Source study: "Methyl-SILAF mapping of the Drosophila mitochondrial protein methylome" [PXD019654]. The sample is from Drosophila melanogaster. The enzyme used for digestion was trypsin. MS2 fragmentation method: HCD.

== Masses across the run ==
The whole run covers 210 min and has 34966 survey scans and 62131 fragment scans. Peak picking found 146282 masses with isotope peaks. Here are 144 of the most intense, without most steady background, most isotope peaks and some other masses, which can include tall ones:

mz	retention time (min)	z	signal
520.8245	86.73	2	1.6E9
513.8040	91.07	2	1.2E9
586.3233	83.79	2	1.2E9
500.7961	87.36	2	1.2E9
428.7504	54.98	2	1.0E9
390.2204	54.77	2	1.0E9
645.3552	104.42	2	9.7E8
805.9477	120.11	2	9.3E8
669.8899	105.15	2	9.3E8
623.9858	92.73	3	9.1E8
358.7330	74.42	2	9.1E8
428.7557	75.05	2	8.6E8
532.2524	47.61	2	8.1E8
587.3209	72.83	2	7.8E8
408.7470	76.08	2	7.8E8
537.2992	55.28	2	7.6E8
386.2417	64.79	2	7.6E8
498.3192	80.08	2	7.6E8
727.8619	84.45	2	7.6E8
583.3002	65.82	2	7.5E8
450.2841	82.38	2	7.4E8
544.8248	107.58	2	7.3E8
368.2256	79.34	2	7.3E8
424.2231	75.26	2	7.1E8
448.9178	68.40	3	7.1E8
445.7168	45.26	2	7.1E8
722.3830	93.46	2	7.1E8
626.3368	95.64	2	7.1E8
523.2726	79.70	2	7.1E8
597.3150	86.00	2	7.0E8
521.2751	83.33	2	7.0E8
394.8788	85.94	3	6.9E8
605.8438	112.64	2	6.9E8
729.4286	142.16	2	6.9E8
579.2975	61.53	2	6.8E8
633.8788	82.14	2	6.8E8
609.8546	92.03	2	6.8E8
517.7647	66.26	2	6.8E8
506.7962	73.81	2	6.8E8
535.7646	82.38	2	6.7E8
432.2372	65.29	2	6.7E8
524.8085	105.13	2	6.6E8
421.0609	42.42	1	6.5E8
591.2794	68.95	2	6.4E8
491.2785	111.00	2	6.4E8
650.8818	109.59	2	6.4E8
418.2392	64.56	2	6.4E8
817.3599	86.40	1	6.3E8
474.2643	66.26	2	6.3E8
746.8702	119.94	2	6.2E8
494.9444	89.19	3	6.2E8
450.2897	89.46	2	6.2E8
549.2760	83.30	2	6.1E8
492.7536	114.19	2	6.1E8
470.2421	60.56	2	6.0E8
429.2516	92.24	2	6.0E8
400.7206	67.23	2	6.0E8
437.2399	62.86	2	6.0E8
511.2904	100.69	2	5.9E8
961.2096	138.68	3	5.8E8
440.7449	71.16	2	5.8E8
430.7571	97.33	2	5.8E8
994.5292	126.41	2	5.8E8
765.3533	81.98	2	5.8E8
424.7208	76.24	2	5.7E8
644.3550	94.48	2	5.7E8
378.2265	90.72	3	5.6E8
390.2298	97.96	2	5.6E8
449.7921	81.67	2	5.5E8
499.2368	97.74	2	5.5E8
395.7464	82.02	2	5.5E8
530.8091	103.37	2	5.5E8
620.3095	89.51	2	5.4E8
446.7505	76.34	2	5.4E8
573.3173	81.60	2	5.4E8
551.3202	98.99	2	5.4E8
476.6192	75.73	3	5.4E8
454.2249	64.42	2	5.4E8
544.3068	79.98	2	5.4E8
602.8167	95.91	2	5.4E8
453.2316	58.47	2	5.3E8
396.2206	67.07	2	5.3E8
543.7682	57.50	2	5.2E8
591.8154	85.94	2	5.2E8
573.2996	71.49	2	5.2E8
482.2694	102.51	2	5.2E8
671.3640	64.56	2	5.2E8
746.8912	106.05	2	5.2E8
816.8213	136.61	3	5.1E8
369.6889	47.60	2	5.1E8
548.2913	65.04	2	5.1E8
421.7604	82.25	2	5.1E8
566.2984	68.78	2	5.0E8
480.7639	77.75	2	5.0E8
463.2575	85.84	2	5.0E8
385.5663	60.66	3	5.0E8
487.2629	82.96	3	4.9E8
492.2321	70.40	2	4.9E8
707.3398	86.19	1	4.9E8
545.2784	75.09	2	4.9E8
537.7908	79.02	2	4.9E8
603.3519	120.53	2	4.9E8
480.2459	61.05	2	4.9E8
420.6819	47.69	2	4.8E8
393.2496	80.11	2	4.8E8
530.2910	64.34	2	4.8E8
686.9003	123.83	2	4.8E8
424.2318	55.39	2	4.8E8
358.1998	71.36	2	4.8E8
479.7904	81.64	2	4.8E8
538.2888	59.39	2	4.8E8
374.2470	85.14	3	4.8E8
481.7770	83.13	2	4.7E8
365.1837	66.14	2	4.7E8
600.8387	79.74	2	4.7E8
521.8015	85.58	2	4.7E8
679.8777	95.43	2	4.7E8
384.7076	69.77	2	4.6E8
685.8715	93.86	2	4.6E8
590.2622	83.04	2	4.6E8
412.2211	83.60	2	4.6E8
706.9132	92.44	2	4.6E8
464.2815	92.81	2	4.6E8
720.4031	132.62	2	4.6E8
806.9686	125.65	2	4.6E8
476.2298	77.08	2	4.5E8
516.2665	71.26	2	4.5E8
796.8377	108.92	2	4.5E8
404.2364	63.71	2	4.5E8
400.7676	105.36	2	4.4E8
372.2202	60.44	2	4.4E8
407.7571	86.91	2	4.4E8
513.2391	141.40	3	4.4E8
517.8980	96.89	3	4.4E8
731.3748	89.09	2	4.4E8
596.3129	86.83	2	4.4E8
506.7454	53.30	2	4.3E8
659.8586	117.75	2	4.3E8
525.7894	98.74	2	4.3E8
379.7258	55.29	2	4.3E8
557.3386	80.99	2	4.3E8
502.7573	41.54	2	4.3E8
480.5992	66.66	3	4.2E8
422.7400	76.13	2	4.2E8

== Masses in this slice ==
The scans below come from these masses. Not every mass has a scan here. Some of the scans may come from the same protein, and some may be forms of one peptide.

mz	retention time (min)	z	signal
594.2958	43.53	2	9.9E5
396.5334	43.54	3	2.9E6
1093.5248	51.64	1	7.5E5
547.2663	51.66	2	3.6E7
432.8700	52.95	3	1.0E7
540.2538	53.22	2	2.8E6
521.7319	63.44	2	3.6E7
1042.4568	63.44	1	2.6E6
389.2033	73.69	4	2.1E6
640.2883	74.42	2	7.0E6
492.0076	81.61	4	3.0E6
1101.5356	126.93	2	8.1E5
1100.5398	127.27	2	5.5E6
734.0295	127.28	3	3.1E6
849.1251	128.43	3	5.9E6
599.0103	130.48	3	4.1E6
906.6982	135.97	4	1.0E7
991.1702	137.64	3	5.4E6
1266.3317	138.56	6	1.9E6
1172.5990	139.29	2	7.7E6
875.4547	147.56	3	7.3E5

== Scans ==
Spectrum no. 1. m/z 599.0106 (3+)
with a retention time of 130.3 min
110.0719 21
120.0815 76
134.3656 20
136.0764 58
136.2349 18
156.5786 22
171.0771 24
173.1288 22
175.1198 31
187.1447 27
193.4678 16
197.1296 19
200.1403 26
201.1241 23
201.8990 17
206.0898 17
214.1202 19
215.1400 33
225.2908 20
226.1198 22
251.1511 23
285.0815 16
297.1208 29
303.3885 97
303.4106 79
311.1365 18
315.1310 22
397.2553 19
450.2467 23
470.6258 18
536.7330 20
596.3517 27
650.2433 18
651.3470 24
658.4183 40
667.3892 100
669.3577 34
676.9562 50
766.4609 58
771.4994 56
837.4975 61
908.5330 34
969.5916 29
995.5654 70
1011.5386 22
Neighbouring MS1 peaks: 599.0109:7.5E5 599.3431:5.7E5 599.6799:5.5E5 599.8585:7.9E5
Annotated peaks:
- 397.2553: y(3) +HLK
- 596.3517: y(5) +AQ
- 667.3892: y(6) +A
- 766.4609: y(7) +V
- 837.4975: y(8) +A
- 908.5330: y(9) +A
- 995.5654: y(10) +S
- 669.3577: b(7)-H2O
- 450.2467: internal AQHL
- 110.0719: H immonium
Candidates:
1. QSVLTSAISAAVAAQHLK - 90%

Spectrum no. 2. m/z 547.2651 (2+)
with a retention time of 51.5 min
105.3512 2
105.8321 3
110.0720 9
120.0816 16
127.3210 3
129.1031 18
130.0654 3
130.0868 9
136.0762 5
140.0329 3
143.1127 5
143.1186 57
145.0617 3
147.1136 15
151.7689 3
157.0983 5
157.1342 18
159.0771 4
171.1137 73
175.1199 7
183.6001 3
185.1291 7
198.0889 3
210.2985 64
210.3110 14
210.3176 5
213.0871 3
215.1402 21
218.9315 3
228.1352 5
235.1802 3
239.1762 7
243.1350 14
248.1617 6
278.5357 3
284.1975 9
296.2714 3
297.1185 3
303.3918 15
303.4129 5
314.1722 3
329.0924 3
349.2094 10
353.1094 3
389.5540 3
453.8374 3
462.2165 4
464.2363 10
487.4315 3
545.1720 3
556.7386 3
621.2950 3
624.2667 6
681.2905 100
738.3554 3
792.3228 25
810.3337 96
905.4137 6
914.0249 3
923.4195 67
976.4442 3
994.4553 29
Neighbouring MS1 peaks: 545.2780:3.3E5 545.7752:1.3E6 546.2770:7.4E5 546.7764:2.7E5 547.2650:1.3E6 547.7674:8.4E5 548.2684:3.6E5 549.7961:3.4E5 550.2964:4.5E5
Annotated peaks:
- 147.1136: y(1) +K
- 248.1617: y(2) +T
- 349.2094: y(3) +T
- 464.2363: y(4) +D
- 624.2667: y(5) +C[Carbamidomethyl]
- 681.2905: y(6) +G
- 810.3337: y(7) +E
- 923.4195: y(8) +I
- 462.2165: y(8)^2
- 994.4553: y(9) +A
- 171.1137: b(2) +VA
- 284.1975: b(3) +I
- 129.1031: y(1)-H2O
- 130.0868: y(1)-NH3
- 792.3228: y(7)-H2O
- 905.4137: y(8)-H2O
- 976.4442: y(9)-H2O
- 143.1186: a(2)
- 157.1342: internal AI-CO
- 185.1291: internal AI
- 215.1402: internal IE-CO
- 243.1350: internal IE
- 314.1722: internal AIE
Candidates:
1. VAIEGC[Carbamidomethyl]DTTK - 99%

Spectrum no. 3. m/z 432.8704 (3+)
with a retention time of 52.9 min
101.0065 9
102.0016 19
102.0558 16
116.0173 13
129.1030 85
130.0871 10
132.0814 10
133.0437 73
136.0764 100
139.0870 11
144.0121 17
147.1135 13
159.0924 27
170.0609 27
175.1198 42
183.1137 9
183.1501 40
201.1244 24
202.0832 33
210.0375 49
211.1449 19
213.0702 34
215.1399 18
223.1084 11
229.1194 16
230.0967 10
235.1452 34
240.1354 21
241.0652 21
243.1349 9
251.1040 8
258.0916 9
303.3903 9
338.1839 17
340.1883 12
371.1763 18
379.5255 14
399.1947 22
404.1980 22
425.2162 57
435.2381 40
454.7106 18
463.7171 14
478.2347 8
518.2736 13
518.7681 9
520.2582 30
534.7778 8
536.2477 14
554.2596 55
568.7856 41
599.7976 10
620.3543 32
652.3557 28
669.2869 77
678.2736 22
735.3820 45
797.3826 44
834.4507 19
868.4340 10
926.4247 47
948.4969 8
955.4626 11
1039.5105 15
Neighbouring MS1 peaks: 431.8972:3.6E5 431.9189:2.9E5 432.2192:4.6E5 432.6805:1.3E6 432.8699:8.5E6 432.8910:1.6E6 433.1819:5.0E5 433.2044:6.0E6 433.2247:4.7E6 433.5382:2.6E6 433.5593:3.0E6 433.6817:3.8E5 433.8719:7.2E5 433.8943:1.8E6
Annotated peaks:
- 175.1198: y(1) +R
- 338.1839: y(2) +Y
- 425.2162: y(3) +S
- 554.2596: y(4) +E
- 669.2869: y(5) +D
- 797.3826: y(6) +K
- 399.1947: y(6)^2
- 926.4247: y(7) +E
- 463.7171: y(7)^2
- 1039.5105: y(8) +L
- 520.2582: y(8)^2
- 568.7856: y(9)^2 +P
- 379.5255: y(9)^3
- 258.0916: b(2) +C[Carbamidomethyl]P
- 371.1763: b(3) +L
- 536.2477: y(4)-H2O
- 454.7106: y(7)-H2O^2
- 133.0437: a(1)
- 230.0967: a(2)
- 183.1501: internal PL-CO
- 211.1449: internal PL
- 215.1399: internal LE-CO
- 223.1084: internal SY-CO
- 243.1349: internal LE
- 251.1040: internal SY
- 340.1883: internal PLE
- 102.0558: E immonium
- 136.0764: Y immonium
Candidates:
1. C[Carbamidomethyl]PLEKDESYR - 99%

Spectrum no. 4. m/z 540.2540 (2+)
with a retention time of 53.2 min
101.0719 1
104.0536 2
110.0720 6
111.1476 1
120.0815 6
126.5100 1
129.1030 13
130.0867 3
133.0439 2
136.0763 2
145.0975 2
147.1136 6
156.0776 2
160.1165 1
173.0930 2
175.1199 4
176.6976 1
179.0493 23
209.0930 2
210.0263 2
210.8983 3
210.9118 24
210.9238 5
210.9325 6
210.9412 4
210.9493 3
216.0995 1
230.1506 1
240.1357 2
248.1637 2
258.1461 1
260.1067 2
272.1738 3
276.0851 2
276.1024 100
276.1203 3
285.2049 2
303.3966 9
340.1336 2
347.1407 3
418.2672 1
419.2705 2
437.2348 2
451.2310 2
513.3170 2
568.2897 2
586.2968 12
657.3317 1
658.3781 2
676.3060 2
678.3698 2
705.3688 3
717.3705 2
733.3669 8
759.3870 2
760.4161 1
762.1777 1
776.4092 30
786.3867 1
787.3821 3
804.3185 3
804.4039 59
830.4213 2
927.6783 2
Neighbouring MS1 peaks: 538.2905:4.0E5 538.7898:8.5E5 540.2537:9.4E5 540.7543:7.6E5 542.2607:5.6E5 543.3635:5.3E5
Annotated peaks: none
Candidates: no reliable match

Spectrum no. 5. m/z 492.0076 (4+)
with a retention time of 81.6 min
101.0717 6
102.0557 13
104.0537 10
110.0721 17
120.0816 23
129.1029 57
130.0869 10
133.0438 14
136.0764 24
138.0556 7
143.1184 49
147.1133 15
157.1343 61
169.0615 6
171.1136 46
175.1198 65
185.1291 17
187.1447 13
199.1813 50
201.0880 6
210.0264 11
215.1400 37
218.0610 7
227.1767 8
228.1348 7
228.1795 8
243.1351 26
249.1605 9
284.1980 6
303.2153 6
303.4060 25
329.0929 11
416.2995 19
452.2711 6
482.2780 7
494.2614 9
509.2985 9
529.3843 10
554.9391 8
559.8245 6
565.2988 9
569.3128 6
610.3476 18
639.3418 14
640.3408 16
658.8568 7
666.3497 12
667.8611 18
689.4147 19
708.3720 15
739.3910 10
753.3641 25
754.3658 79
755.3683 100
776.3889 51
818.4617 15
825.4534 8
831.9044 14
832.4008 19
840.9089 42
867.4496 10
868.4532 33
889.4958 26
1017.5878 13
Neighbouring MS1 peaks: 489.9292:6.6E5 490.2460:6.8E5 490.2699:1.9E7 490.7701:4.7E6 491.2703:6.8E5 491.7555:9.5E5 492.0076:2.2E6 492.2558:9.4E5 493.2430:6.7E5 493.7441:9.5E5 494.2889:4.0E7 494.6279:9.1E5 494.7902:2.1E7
Annotated peaks:
- 175.1198: y(1) +R
- 303.2153: y(2) +K
- 416.2995: y(3) +L
- 529.3843: y(4) +I
- 689.4147: y(5) +C[Carbamidomethyl]
- 818.4617: y(6) +E
- 889.4958: y(7) +A
- 1017.5878: y(8) +K
- 509.2985: y(8)^2
- 559.8245: y(9)^2 +T
- 610.3476: y(10)^2 +T
- 667.8611: y(11)^2 +D
- 776.3889: y(13)^2 +GC[Carbamidomethyl]
- 840.9089: y(14)^2 +E
- 171.1136: b(2) +VA
- 284.1980: b(3) +I
- 658.8568: y(11)-H2O^2
- 831.9044: y(14)-H2O^2
- 832.4008: y(14)-NH3^2
- 143.1184: a(2)
- 102.0557: E immonium
- 133.0438: C(cam) immonium
Candidates:
1. VAIEGC[Carbamidomethyl]DTTKAEC[Carbamidomethyl]ILKR as its M+1 isotope - 99%

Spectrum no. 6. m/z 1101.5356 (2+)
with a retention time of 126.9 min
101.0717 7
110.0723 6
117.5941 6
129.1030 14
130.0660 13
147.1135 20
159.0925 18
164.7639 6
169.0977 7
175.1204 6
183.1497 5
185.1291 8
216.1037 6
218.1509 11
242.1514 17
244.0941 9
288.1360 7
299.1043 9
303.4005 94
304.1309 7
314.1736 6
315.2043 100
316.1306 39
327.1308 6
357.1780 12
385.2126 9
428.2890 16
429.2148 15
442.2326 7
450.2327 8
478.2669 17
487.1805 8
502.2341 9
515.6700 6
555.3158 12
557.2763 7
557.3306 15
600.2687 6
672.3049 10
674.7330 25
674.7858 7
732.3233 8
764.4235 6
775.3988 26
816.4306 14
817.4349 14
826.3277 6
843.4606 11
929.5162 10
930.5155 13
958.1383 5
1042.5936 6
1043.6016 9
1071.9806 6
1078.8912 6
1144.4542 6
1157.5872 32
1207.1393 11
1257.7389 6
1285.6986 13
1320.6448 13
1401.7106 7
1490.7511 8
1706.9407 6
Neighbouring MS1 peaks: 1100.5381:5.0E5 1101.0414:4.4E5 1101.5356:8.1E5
Annotated peaks:
- 147.1135: y(1) +K
- 218.1509: y(2) +A
- 315.2043: y(3) +P
- 428.2890: y(4) +I
- 557.3306: y(5) +E
- 816.4306: y(7) +C[Carbamidomethyl]V
- 929.5162: y(8) +I
- 1042.5936: y(9) +I
- 1285.6986: y(12) +GAD
- 316.1306: b(2) +WE
- 429.2148: b(3) +L
- 557.2763: b(4) +Q
- 672.3049: b(5) +D
- 129.1030: y(1)-H2O
- 288.1360: a(2)
- 244.0941: internal DGA
- 357.1780: internal LQD
- 487.1805: internal QDQD
- 502.2341: internal DIIC[Carbamidomethyl]
- 101.0717: Q immonium
- 159.0925: W immonium
- 817.4349: y(7) isotope
- 930.5155: y(8) isotope
- 1043.6016: y(9) isotope
Candidates:
1. WELQDQDGADIIC[Carbamidomethyl]VEIPAK as its M+2 isotope - 55%
2. WELQDQ[Deamidated]DGADIIC[Carbamidomethyl]VEIPAK as its M+1 isotope - 35%
The 1 Da shift has two readings: isotope or deamidation.

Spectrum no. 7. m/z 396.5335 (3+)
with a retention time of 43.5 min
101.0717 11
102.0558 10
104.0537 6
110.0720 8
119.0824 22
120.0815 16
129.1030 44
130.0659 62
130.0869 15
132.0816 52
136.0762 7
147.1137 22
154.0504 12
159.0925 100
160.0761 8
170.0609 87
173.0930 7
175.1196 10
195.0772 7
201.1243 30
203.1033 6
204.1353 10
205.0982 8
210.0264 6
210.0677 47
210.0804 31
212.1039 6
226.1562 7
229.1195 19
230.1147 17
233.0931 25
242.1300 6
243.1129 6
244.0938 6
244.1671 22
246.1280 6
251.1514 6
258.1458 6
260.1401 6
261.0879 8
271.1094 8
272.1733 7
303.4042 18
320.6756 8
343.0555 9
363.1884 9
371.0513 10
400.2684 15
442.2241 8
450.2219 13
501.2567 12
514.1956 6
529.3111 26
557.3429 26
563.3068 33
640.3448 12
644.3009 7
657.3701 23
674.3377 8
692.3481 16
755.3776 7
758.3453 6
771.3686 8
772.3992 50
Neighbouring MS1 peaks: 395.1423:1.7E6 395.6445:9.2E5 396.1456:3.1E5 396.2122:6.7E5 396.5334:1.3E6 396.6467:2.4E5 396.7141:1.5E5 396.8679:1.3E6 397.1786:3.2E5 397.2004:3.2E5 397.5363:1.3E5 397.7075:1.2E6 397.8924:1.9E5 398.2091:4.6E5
Annotated peaks:
- 147.1137: y(1) +K
- 244.1671: y(2) +P
- 400.2684: y(3) +R
- 529.3111: y(4) +E
- 657.3701: y(5) +Q
- 772.3992: y(6) +D
- 501.2567: y(8)^2 +TQ
- 129.1030: y(1)-H2O
- 130.0869: y(1)-NH3
- 226.1562: y(2)-H2O
- 640.3448: y(5)-NH3
- 320.6756: y(5)-NH3^2
- 755.3776: y(6)-NH3
- 442.2241: y(7)-NH3^2
- 514.1956: b(4)-NH3
- 260.1401: a(2)
- 101.0717: Q immonium
- 102.0558: E immonium
- 159.0925: W immonium
Candidates:
1. WTQDQERPK - 99%

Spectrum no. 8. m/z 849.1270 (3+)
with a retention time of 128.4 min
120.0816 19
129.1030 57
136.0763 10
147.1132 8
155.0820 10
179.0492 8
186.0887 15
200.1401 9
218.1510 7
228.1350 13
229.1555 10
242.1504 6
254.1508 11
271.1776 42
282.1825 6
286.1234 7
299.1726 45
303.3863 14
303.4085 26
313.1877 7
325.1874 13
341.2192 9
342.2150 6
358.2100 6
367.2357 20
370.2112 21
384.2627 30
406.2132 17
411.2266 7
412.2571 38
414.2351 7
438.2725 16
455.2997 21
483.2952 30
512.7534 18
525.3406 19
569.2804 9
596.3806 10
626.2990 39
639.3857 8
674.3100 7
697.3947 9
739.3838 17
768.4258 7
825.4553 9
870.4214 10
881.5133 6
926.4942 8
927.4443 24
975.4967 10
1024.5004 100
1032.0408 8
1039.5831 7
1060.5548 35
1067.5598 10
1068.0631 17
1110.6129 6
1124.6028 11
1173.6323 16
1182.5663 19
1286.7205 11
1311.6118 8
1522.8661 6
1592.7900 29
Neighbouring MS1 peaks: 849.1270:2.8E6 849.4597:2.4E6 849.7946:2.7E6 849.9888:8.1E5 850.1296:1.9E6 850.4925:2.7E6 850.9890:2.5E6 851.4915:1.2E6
Annotated peaks:
- 147.1132: y(1) +K
- 218.1510: y(2) +A
- 406.2132: y(4) +GM
- 569.2804: y(5) +Y
- 626.2990: y(6) +G
- 739.3838: y(7) +I
- 870.4214: y(8) +M
- 927.4443: y(9) +G
- 1024.5004: y(10) +P
- 512.7534: y(10)^2
- 1182.5663: y(12) +GT
- 1311.6118: y(13) +E
- 1592.7900: y(16) +PAL
- 975.4967: y(20)^2
- 1032.0408: y(21)^2 +L
- 1067.5598: y(22)^2 +A
- 186.0887: b(3) +AGG
- 299.1726: b(4) +L
- 412.2571: b(5) +L
- 483.2952: b(6) +A
- 596.3806: b(7) +L
- 129.1030: y(1)-H2O
- 200.1401: y(2)-H2O
- 271.1776: a(4)
- 384.2627: a(5)
- 455.2997: a(6)
- 155.0820: internal PG
- 228.1350: internal GGL
- 282.1825: internal PAL
- 286.1234: internal PGM
- 341.2192: internal GGLL
- 358.2100: internal TGAK
- 411.2266: internal PALE
- 136.0763: Y immonium
- 1068.0631: y(22)^2 isotope
Candidates:
1. AGGLLALTGAKPALEGTPGMIGYGMAK - 99%

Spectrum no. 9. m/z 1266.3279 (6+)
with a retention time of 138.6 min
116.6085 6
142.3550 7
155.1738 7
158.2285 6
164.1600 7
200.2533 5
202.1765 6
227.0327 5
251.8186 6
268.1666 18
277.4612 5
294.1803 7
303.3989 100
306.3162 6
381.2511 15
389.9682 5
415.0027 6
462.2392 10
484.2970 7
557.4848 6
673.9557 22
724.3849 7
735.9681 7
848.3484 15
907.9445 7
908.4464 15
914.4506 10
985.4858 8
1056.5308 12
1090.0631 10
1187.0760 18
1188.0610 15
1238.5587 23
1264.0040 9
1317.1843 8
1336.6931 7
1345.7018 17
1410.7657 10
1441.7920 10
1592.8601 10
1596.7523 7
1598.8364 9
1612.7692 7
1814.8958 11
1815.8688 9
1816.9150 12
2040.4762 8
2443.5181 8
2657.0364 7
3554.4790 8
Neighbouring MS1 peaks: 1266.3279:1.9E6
Annotated peaks: none
Candidates: no confident match

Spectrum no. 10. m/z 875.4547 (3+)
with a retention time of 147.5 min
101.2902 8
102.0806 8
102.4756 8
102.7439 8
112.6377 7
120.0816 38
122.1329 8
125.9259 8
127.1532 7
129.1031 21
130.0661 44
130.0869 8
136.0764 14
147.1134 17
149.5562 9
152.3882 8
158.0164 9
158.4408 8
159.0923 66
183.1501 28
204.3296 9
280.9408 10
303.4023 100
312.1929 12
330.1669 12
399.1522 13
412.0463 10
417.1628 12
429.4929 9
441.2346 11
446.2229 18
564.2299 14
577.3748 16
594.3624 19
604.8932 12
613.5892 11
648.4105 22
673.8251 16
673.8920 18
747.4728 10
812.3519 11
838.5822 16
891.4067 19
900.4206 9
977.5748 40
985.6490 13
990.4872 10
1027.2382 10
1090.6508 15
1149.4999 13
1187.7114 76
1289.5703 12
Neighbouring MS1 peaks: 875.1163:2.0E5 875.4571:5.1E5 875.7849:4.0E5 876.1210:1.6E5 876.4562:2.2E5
Annotated peaks:
- 147.1134: y(1) +K
- 577.3748: y(5)
- 648.4105: y(6) +A
- 747.4728: y(7) +V
- 977.5748: y(9) +TE
- 1090.6508: y(10) +L
- 1187.7114: y(11) +P
- 594.3624: y(11)^2
- 446.2229: b(3) +KWM
- 1149.4999: b(10)
- 129.1031: y(1)-H2O
- 130.0869: y(1)-NH3
- 312.1929: internal TPL
- 330.1669: internal TEV
- 399.1522: internal PDAD
- 441.2346: internal PLTE
- 120.0816: F immonium
- 159.0923: W immonium
Candidates:
1. KWMPDADFGTWTPLTEVAGLFLK as its M+1 isotope - 90%

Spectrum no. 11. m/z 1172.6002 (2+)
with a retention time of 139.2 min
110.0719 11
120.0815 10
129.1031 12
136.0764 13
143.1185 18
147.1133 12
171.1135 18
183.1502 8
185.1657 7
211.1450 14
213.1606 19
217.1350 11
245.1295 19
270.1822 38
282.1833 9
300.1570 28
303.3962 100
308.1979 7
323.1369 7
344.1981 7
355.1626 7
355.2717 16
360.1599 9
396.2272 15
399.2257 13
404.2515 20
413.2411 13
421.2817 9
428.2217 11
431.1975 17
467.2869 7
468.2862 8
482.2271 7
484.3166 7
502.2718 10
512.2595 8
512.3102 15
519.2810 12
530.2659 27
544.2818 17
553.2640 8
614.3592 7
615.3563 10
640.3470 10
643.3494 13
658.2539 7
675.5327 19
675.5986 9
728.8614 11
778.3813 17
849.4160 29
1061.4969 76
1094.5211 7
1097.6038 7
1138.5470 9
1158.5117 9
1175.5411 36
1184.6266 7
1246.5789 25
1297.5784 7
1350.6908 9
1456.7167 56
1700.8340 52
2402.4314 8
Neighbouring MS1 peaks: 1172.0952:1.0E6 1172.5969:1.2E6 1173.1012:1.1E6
Annotated peaks:
- 147.1133: y(1) +K
- 404.2515: y(4) +SGL
- 519.2810: y(5) +D
- 778.3813: y(7) +C[Carbamidomethyl]V
- 849.4160: y(8) +A
- 1061.4969: y(10) +PD
- 1175.5411: y(11) +N
- 1246.5789: y(12) +A
- 1456.7167: y(14) +PL
- 728.8614: y(14)^2
- 1700.8340: y(16) +PF
- 213.1606: b(2) +VL
- 270.1822: b(3) +G
- 512.3102: b(5) +IE
- 643.3494: b(6) +M
- 1097.6038: b(10)
- 129.1031: y(1)-H2O
- 1158.5117: y(11)-NH3
- 185.1657: a(2)
- 484.3166: a(5)
- 615.3563: a(6)
- 143.1185: internal LG-CO
- 171.1135: internal LG
- 183.1502: internal PL-CO
- 211.1450: internal PL
- 217.1350: internal PF-CO
- 245.1295: internal PF
- 282.1833: internal PLA
- 300.1570: internal GIE
- 396.2272: internal PLAN
- 413.2411: internal LGIE
- 431.1975: internal GIEM
- 640.3470: internal PFPLAN
- 658.2539: internal PDAC[Carbamidomethyl]VD
- 120.0815: F immonium
Candidates:
1. VLGIEMPFPLANPDAC[Carbamidomethyl]VDSGLK as its M+1 isotope - 98%

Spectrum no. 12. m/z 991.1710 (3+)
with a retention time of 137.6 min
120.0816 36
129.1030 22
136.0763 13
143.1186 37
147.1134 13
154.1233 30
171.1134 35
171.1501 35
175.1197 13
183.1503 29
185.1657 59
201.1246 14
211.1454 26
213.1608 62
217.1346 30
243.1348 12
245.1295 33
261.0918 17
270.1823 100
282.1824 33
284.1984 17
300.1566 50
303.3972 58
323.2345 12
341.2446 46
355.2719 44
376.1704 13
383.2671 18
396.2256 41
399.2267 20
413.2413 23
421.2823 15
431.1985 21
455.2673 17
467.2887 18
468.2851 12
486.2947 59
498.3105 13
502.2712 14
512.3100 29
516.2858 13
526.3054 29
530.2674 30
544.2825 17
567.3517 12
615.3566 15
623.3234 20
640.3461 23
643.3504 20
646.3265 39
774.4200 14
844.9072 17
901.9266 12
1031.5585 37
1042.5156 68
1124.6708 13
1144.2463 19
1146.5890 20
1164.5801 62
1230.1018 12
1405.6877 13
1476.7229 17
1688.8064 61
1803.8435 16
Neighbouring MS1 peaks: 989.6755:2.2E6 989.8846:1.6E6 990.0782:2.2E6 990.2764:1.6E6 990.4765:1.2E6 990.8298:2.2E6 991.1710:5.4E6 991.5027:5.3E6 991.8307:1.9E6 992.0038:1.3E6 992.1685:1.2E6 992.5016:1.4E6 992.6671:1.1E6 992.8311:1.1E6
Annotated peaks:
- 147.1134: y(1) +K
- 486.2947: y(4) +PLE
- 646.3265: y(5) +C[Carbamidomethyl]
- 774.4200: y(6) +K
- 1031.5585: y(9) +SGL
- 516.2858: y(9)^2
- 1146.5890: y(10) +D
- 1405.6877: y(12) +C[Carbamidomethyl]V
- 1476.7229: y(13) +A
- 1688.8064: y(15) +PD
- 844.9072: y(15)^2
- 901.9266: y(16)^2 +N
- 1042.5156: y(19)^2 +PLA
- 1164.5801: y(21)^2 +PF
- 1230.1018: y(22)^2 +M
- 213.1608: b(2) +VL
- 270.1823: b(3) +G
- 383.2671: b(4) +I
- 512.3100: b(5) +E
- 643.3504: b(6) +M
- 129.1030: y(1)-H2O
- 468.2851: y(4)-H2O
- 185.1657: a(2)
- 355.2719: a(4)
- 615.3566: a(6)
- 143.1186: internal LG-CO
- 171.1134: internal LG
- 183.1503: internal PL-CO
- 211.1454: internal PL
- 217.1346: internal PF-CO
- 243.1348: internal IE
- 245.1295: internal PF
- 261.0918: internal EM
- 282.1824: internal PLA
- 284.1984: internal LGI
- 300.1566: internal GIE
- 376.1704: internal MPF
- 396.2256: internal PLAN
- 413.2413: internal LGIE
- 431.1985: internal GIEM
- 455.2673: internal PFPL
- 526.3054: internal PFPLA
- 640.3461: internal PFPLAN
- 120.0816: F immonium
Candidates:
1. VLGIEMPFPLANPDAC[Carbamidomethyl]VDSGLKC[Carbamidomethyl]PLEK as its M+1 isotope - 99%

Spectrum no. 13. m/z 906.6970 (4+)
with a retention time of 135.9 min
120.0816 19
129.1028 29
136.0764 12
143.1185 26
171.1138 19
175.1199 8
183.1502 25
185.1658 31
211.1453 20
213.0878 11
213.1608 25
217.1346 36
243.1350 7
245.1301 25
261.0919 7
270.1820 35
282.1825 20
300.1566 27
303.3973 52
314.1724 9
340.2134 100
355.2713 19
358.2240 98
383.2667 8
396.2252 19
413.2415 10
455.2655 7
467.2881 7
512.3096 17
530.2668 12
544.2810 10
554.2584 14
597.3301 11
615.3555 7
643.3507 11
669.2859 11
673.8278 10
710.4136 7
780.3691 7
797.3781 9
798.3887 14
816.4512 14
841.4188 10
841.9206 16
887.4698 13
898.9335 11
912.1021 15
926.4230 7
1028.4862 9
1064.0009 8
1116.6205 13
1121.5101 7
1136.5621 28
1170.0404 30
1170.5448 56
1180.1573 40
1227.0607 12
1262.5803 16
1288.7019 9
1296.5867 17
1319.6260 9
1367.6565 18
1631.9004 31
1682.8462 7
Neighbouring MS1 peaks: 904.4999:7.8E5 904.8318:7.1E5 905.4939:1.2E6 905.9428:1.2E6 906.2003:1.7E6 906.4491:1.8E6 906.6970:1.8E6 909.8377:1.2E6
Annotated peaks:
- 175.1199: y(1) +R
- 554.2584: y(4) +ESY
- 669.2859: y(5) +D
- 797.3781: y(6) +K
- 926.4230: y(7) +E
- 1136.5621: y(9) +PL
- 1296.5867: y(10) +C[Carbamidomethyl]
- 841.4188: y(14)^2
- 898.9335: y(15)^2 +D
- 1028.4862: y(17)^2 +C[Carbamidomethyl]V
- 1064.0009: y(18)^2 +A
- 1121.5101: y(19)^2 +D
- 1170.0404: y(20)^2 +P
- 780.3691: y(20)^3
- 1227.0607: y(21)^2 +N
- 1262.5803: y(22)^2 +A
- 1367.6565: y(24)^2 +PL
- 912.1021: y(24)^3
- 213.1608: b(2) +VL
- 270.1820: b(3) +G
- 383.2667: b(4) +I
- 512.3096: b(5) +E
- 643.3507: b(6) +M
- 887.4698: b(8) +PF
- 185.1658: a(2)
- 355.2713: a(4)
- 615.3555: a(6)
- 282.1825: internal PLA
- 300.1566: internal GIE
- 396.2252: internal PLAN
- 413.2415: internal LGIE
- 455.2655: internal PFPL
- 120.0816: F immonium
- 136.0764: Y immonium
- 798.3887: y(6) isotope
- 841.9206: y(14)^2 isotope
- 1170.5448: y(20)^2 isotope
Candidates:
1. VLGIEMPFPLANPDAC[Carbamidomethyl]VDSGLKC[Carbamidomethyl]PLEKDESYR as its M+3 isotope - 99%

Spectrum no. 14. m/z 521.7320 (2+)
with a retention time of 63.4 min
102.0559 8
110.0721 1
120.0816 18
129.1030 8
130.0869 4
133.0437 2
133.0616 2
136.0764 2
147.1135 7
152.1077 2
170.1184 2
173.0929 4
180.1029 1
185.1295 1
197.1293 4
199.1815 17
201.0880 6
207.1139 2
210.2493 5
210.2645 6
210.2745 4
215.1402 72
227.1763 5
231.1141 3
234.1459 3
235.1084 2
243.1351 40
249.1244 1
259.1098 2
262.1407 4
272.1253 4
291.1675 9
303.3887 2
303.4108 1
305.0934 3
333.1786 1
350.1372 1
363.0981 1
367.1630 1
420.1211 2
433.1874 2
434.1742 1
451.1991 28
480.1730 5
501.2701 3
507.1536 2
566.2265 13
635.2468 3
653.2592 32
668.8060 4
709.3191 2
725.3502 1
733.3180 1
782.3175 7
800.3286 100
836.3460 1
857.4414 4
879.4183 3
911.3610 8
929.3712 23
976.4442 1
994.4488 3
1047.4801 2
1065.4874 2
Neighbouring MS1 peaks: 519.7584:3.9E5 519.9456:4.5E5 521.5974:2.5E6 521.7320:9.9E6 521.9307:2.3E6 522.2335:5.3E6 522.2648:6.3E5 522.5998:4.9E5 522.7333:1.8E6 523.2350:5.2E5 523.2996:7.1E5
Annotated peaks:
- 147.1135: y(1) +K
- 234.1459: y(2) +S
- 291.1675: y(3) +G
- 451.1991: y(4) +C[Carbamidomethyl]
- 566.2265: y(5) +D
- 653.2592: y(6) +S
- 800.3286: y(7) +F
- 929.3712: y(8) +E
- 243.1351: b(2) +LE
- 129.1030: y(1)-H2O
- 130.0869: y(1)-NH3
- 433.1874: y(4)-H2O
- 434.1742: y(4)-NH3
- 635.2468: y(6)-H2O
- 782.3175: y(7)-H2O
- 911.3610: y(8)-H2O
- 215.1402: a(2)
- 207.1139: internal FS-CO
- 235.1084: internal FS
- 305.0934: internal C[Carbamidomethyl]GS
- 350.1372: internal FSD
- 363.0981: internal SDC[Carbamidomethyl]
- 420.1211: internal SDC[Carbamidomethyl]G
- 102.0559: E immonium
- 120.0816: F immonium
- 133.0437: C(cam) immonium
Candidates:
1. LEFSDC[Carbamidomethyl]GSK - 99%

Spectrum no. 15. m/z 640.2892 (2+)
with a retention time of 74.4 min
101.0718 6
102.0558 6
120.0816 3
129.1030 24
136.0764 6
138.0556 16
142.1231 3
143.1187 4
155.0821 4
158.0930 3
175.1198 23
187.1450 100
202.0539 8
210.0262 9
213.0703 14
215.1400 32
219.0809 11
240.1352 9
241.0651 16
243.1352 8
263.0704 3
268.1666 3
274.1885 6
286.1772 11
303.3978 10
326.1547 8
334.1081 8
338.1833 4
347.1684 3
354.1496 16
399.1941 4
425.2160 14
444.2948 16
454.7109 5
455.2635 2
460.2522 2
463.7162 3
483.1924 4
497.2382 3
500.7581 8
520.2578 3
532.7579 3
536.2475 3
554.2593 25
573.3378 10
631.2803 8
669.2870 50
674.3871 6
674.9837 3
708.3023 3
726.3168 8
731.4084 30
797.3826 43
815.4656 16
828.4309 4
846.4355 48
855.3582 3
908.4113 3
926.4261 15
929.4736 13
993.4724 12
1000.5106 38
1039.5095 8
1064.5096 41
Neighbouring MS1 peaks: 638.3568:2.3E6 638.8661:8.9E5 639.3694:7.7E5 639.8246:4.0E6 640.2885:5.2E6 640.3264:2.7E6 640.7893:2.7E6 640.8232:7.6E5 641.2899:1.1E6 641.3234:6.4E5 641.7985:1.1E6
Against scan 3, this peptide measures about 17.03 Da lighter. The peaks in common include scan 3's y(4), y(5), y(6), y(6)^2, y(7), y(7)^2, y(8) and y(8)^2. Moved by the same mass: scan 3's b(2) to 241.0651, b(3) to 354.1496.
Annotated peaks:
- 175.1198: y(1) +R
- 338.1833: y(2) +Y
- 425.2160: y(3) +S
- 554.2593: y(4) +E
- 669.2870: y(5) +D
- 797.3826: y(6) +K
- 399.1941: y(6)^2
- 926.4261: y(7) +E
- 463.7162: y(7)^2
- 1039.5095: y(8) +L
- 520.2578: y(8)^2
- 241.0651: b(2) +C[Pyro-carbamidomethyl]P
- 354.1496: b(3) +L
- 483.1924: b(4) +E
- 726.3168: b(6) +KD
- 855.3582: b(7) +E
- 158.0930: y(1)-NH3
- 536.2475: y(4)-H2O
- 908.4113: y(7)-H2O
- 454.7109: y(7)-H2O^2
- 708.3023: b(6)-H2O
- 213.0703: a(2)
- 326.1547: a(3)
- 631.2803: p-H2O^2
- 102.0558: E immonium
- 136.0764: Y immonium
Candidates:
1. C[Pyro-carbamidomethyl]PLEKDESYR - 75%
2. another sequence or form - 25%

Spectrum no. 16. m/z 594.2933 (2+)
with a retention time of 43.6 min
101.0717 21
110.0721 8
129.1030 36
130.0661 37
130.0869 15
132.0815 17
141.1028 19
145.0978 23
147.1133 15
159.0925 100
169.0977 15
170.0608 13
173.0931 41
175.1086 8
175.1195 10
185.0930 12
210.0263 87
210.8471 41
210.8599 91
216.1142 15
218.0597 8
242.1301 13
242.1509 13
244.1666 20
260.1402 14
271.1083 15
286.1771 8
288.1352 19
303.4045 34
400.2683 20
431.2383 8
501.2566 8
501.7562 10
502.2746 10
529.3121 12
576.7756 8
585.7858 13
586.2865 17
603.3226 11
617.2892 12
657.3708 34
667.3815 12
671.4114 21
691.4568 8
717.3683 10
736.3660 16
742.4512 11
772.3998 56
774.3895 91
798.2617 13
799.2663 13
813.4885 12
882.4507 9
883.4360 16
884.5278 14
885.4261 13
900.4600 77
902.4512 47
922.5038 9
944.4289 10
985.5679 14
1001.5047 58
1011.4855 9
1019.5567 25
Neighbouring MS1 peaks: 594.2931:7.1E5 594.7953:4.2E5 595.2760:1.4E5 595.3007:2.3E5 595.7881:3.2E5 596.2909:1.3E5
Same neutral mass as scan 7, at another charge and at about the same time. Recurring here: scan 7's y(1), y(2), y(3), y(4), y(5), y(6) and y(8)^2.
Annotated peaks:
- 147.1133: y(1) +K
- 244.1666: y(2) +P
- 400.2683: y(3) +R
- 529.3121: y(4) +E
- 657.3708: y(5) +Q
- 772.3998: y(6) +D
- 900.4600: y(7) +Q
- 1001.5047: y(8) +T
- 501.2566: y(8)^2
- 288.1352: b(2) +WT
- 944.4289: b(7)
- 129.1030: y(1)-H2O
- 130.0869: y(1)-NH3
- 882.4507: y(7)-H2O
- 883.4360: y(7)-NH3
- 260.1402: a(2)
- 585.7858: p-NH3^2
- 101.0717: Q immonium
- 159.0925: W immonium
- 501.7562: y(8)^2 isotope
- 586.2865: p-NH3^2 isotope
Candidates:
1. WTQDQERPK - 90%
Apparently also in the isolation window: TAIQGNTANAAR, charge 2, m/z 594.32; its peaks: b(2) 173.0931, y(1) 175.1195, b(3) 286.1771, y(4) 431.2383, y(5) 502.2746, y(6) 603.3226, y(7) 717.3683, y(8) 774.3895, y(9) 902.4512

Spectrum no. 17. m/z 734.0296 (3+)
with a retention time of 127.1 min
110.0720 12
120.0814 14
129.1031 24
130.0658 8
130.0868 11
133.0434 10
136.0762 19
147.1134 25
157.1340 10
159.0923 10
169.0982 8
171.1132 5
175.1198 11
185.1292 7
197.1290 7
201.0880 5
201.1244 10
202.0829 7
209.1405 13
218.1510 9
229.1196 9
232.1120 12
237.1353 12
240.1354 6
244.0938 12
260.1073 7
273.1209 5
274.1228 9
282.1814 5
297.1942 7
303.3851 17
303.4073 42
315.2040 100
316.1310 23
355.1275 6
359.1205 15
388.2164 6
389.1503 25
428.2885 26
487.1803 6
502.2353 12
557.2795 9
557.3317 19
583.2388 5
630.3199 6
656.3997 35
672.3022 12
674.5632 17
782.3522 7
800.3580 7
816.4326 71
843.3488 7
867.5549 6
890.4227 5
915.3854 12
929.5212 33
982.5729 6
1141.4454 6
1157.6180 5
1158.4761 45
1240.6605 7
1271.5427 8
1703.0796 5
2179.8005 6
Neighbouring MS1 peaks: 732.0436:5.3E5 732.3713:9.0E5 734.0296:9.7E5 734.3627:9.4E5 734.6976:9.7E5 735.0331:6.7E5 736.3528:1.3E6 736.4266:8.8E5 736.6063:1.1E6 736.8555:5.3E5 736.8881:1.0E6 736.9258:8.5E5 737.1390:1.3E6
Annotated peaks:
- 147.1134: y(1) +K
- 218.1510: y(2) +A
- 315.2040: y(3) +P
- 428.2885: y(4) +I
- 557.3317: y(5) +E
- 656.3997: y(6) +V
- 816.4326: y(7) +C[Carbamidomethyl]
- 929.5212: y(8) +I
- 1157.6180: y(10) +DI
- 316.1310: b(2) +WE
- 557.2795: b(4) +LQ
- 672.3022: b(5) +D
- 800.3580: b(6) +Q
- 915.3854: b(7) +D
- 1158.4761: b(10) +GAD
- 129.1031: y(1)-H2O
- 130.0868: y(1)-NH3
- 201.1244: y(2)-NH3
- 297.1942: y(3)-H2O
- 782.3522: b(6)-H2O
- 1141.4454: b(10)-NH3
- 169.0982: internal PA
- 229.1196: internal DI
- 232.1120: internal C[Carbamidomethyl]V-CO
- 244.0938: internal QD
- 260.1073: internal C[Carbamidomethyl]V
- 274.1228: internal IC[Carbamidomethyl]
- 282.1814: internal IPA
- 359.1205: internal DQD
- 389.1503: internal C[Carbamidomethyl]VE
- 487.1803: internal QDQD
- 502.2353: internal DIIC[Carbamidomethyl]
- 133.0434: C(cam) immonium
- 159.0923: W immonium
Candidates:
1. WELQDQDGADIIC[Carbamidomethyl]VEIPAK - 99%

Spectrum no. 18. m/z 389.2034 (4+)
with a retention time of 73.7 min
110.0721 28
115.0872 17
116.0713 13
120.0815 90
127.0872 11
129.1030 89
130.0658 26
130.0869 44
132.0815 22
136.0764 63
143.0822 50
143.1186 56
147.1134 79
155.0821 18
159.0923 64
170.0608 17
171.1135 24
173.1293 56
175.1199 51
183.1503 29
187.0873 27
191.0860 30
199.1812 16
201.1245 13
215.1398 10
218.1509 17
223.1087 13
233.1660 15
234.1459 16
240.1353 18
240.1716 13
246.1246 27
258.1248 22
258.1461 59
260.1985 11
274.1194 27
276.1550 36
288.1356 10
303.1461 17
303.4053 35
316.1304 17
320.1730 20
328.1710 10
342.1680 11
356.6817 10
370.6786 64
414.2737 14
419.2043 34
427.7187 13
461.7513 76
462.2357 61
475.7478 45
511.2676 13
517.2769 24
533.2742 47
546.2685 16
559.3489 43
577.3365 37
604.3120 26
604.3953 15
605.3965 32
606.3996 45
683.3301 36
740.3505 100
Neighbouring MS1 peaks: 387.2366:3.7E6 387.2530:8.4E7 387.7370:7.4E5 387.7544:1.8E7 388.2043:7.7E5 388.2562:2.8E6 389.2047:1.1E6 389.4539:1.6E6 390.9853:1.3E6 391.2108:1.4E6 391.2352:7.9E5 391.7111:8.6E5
Annotated peaks:
- 147.1134: y(1) +K
- 276.1550: y(2) +E
- 462.2357: y(3) +W
- 533.2742: y(4) +A
- 604.3120: y(5) +A
- 320.1730: b(2) +YR
- 546.2685: b(4) +PE
- 683.3301: b(5) +H
- 342.1680: b(5)^2
- 740.3505: b(6) +G
- 370.6786: b(6)^2
- 419.2043: b(7)^2 +P
- 475.7478: b(8)^2 +I
- 511.2676: b(9)^2 +A
- 129.1030: y(1)-H2O
- 130.0869: y(1)-NH3
- 258.1461: y(2)-H2O
- 223.1087: y(3)-NH3^2
- 303.1461: b(2)-NH3
- 115.0872: internal AA-CO
- 127.0872: internal GP-CO
- 143.0822: internal AA
- 155.0821: internal GP
- 258.1248: internal AW
- 288.1356: internal WE-CO
- 316.1304: internal WE
- 110.0721: H immonium
- 136.0764: Y immonium
- 159.0923: W immonium
Candidates:
1. YRPEHGPIAAWEK - 99%

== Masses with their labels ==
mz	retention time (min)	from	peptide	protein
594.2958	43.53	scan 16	WTQDQERPK	Dhpr
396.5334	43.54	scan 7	WTQDQERPK	Dhpr
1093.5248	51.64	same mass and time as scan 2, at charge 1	VAIEGC[Carbamidomethyl]DTTK	Npc2a
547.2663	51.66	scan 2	VAIEGC[Carbamidomethyl]DTTK	Npc2a
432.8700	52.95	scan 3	C[Carbamidomethyl]PLEKDESYR	Npc2a
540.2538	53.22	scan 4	unknown	-
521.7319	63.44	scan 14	LEFSDC[Carbamidomethyl]GSK	Npc2a
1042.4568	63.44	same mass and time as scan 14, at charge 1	LEFSDC[Carbamidomethyl]GSK	Npc2a
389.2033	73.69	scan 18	YRPEHGPIAAWEK	RpL10
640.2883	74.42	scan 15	C[Pyro-carbamidomethyl]PLEKDESYR (uncertain)	Npc2a, if the peptide is right
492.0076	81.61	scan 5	VAIEGC[Carbamidomethyl]DTTKAEC[Carbamidomethyl]ILKR as its M+1 isotope	Npc2a
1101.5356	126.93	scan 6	WELQDQDGADIIC[Carbamidomethyl]VEIPAK as its M+2 isotope (uncertain)	Npc2a
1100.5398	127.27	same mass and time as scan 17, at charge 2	WELQDQDGADIIC[Carbamidomethyl]VEIPAK	Npc2a
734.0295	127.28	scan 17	WELQDQDGADIIC[Carbamidomethyl]VEIPAK	Npc2a
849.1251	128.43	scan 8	AGGLLALTGAKPALEGTPGMIGYGMAK	Dhpr
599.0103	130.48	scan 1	QSVLTSAISAAVAAQHLK	Dhpr
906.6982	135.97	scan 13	VLGIEMPFPLANPDAC[Carbamidomethyl]VDSGLKC[Carbamidomethyl]PLEKDESYR as its M+3 isotope	Npc2a
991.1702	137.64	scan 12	VLGIEMPFPLANPDAC[Carbamidomethyl]VDSGLKC[Carbamidomethyl]PLEK as its M+1 isotope	Npc2a
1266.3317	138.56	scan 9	unknown	-
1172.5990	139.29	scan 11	VLGIEMPFPLANPDAC[Carbamidomethyl]VDSGLK as its M+1 isotope	Npc2a
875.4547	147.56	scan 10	KWMPDADFGTWTPLTEVAGLFLK as its M+1 isotope	Dhpr

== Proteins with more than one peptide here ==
- Scans 1, 7, 8, 10 and 16: 4 peptides of Dihydropteridine reductase (Dhpr, Q9VSU6). These scans cover residues 102-146 and 184-215 of its 235 residues.
- Scans 2, 3, 5, 6, 11, 12, 13, 14 and 17: 8 peptides of NPC intracellular cholesterol transporter 2 homolog a (Npc2a, Q9VQ62). These scans cover residues 19-27, 34-50, 77-108 and 128-146 of its 148 residues. Scan 15 may belong here too.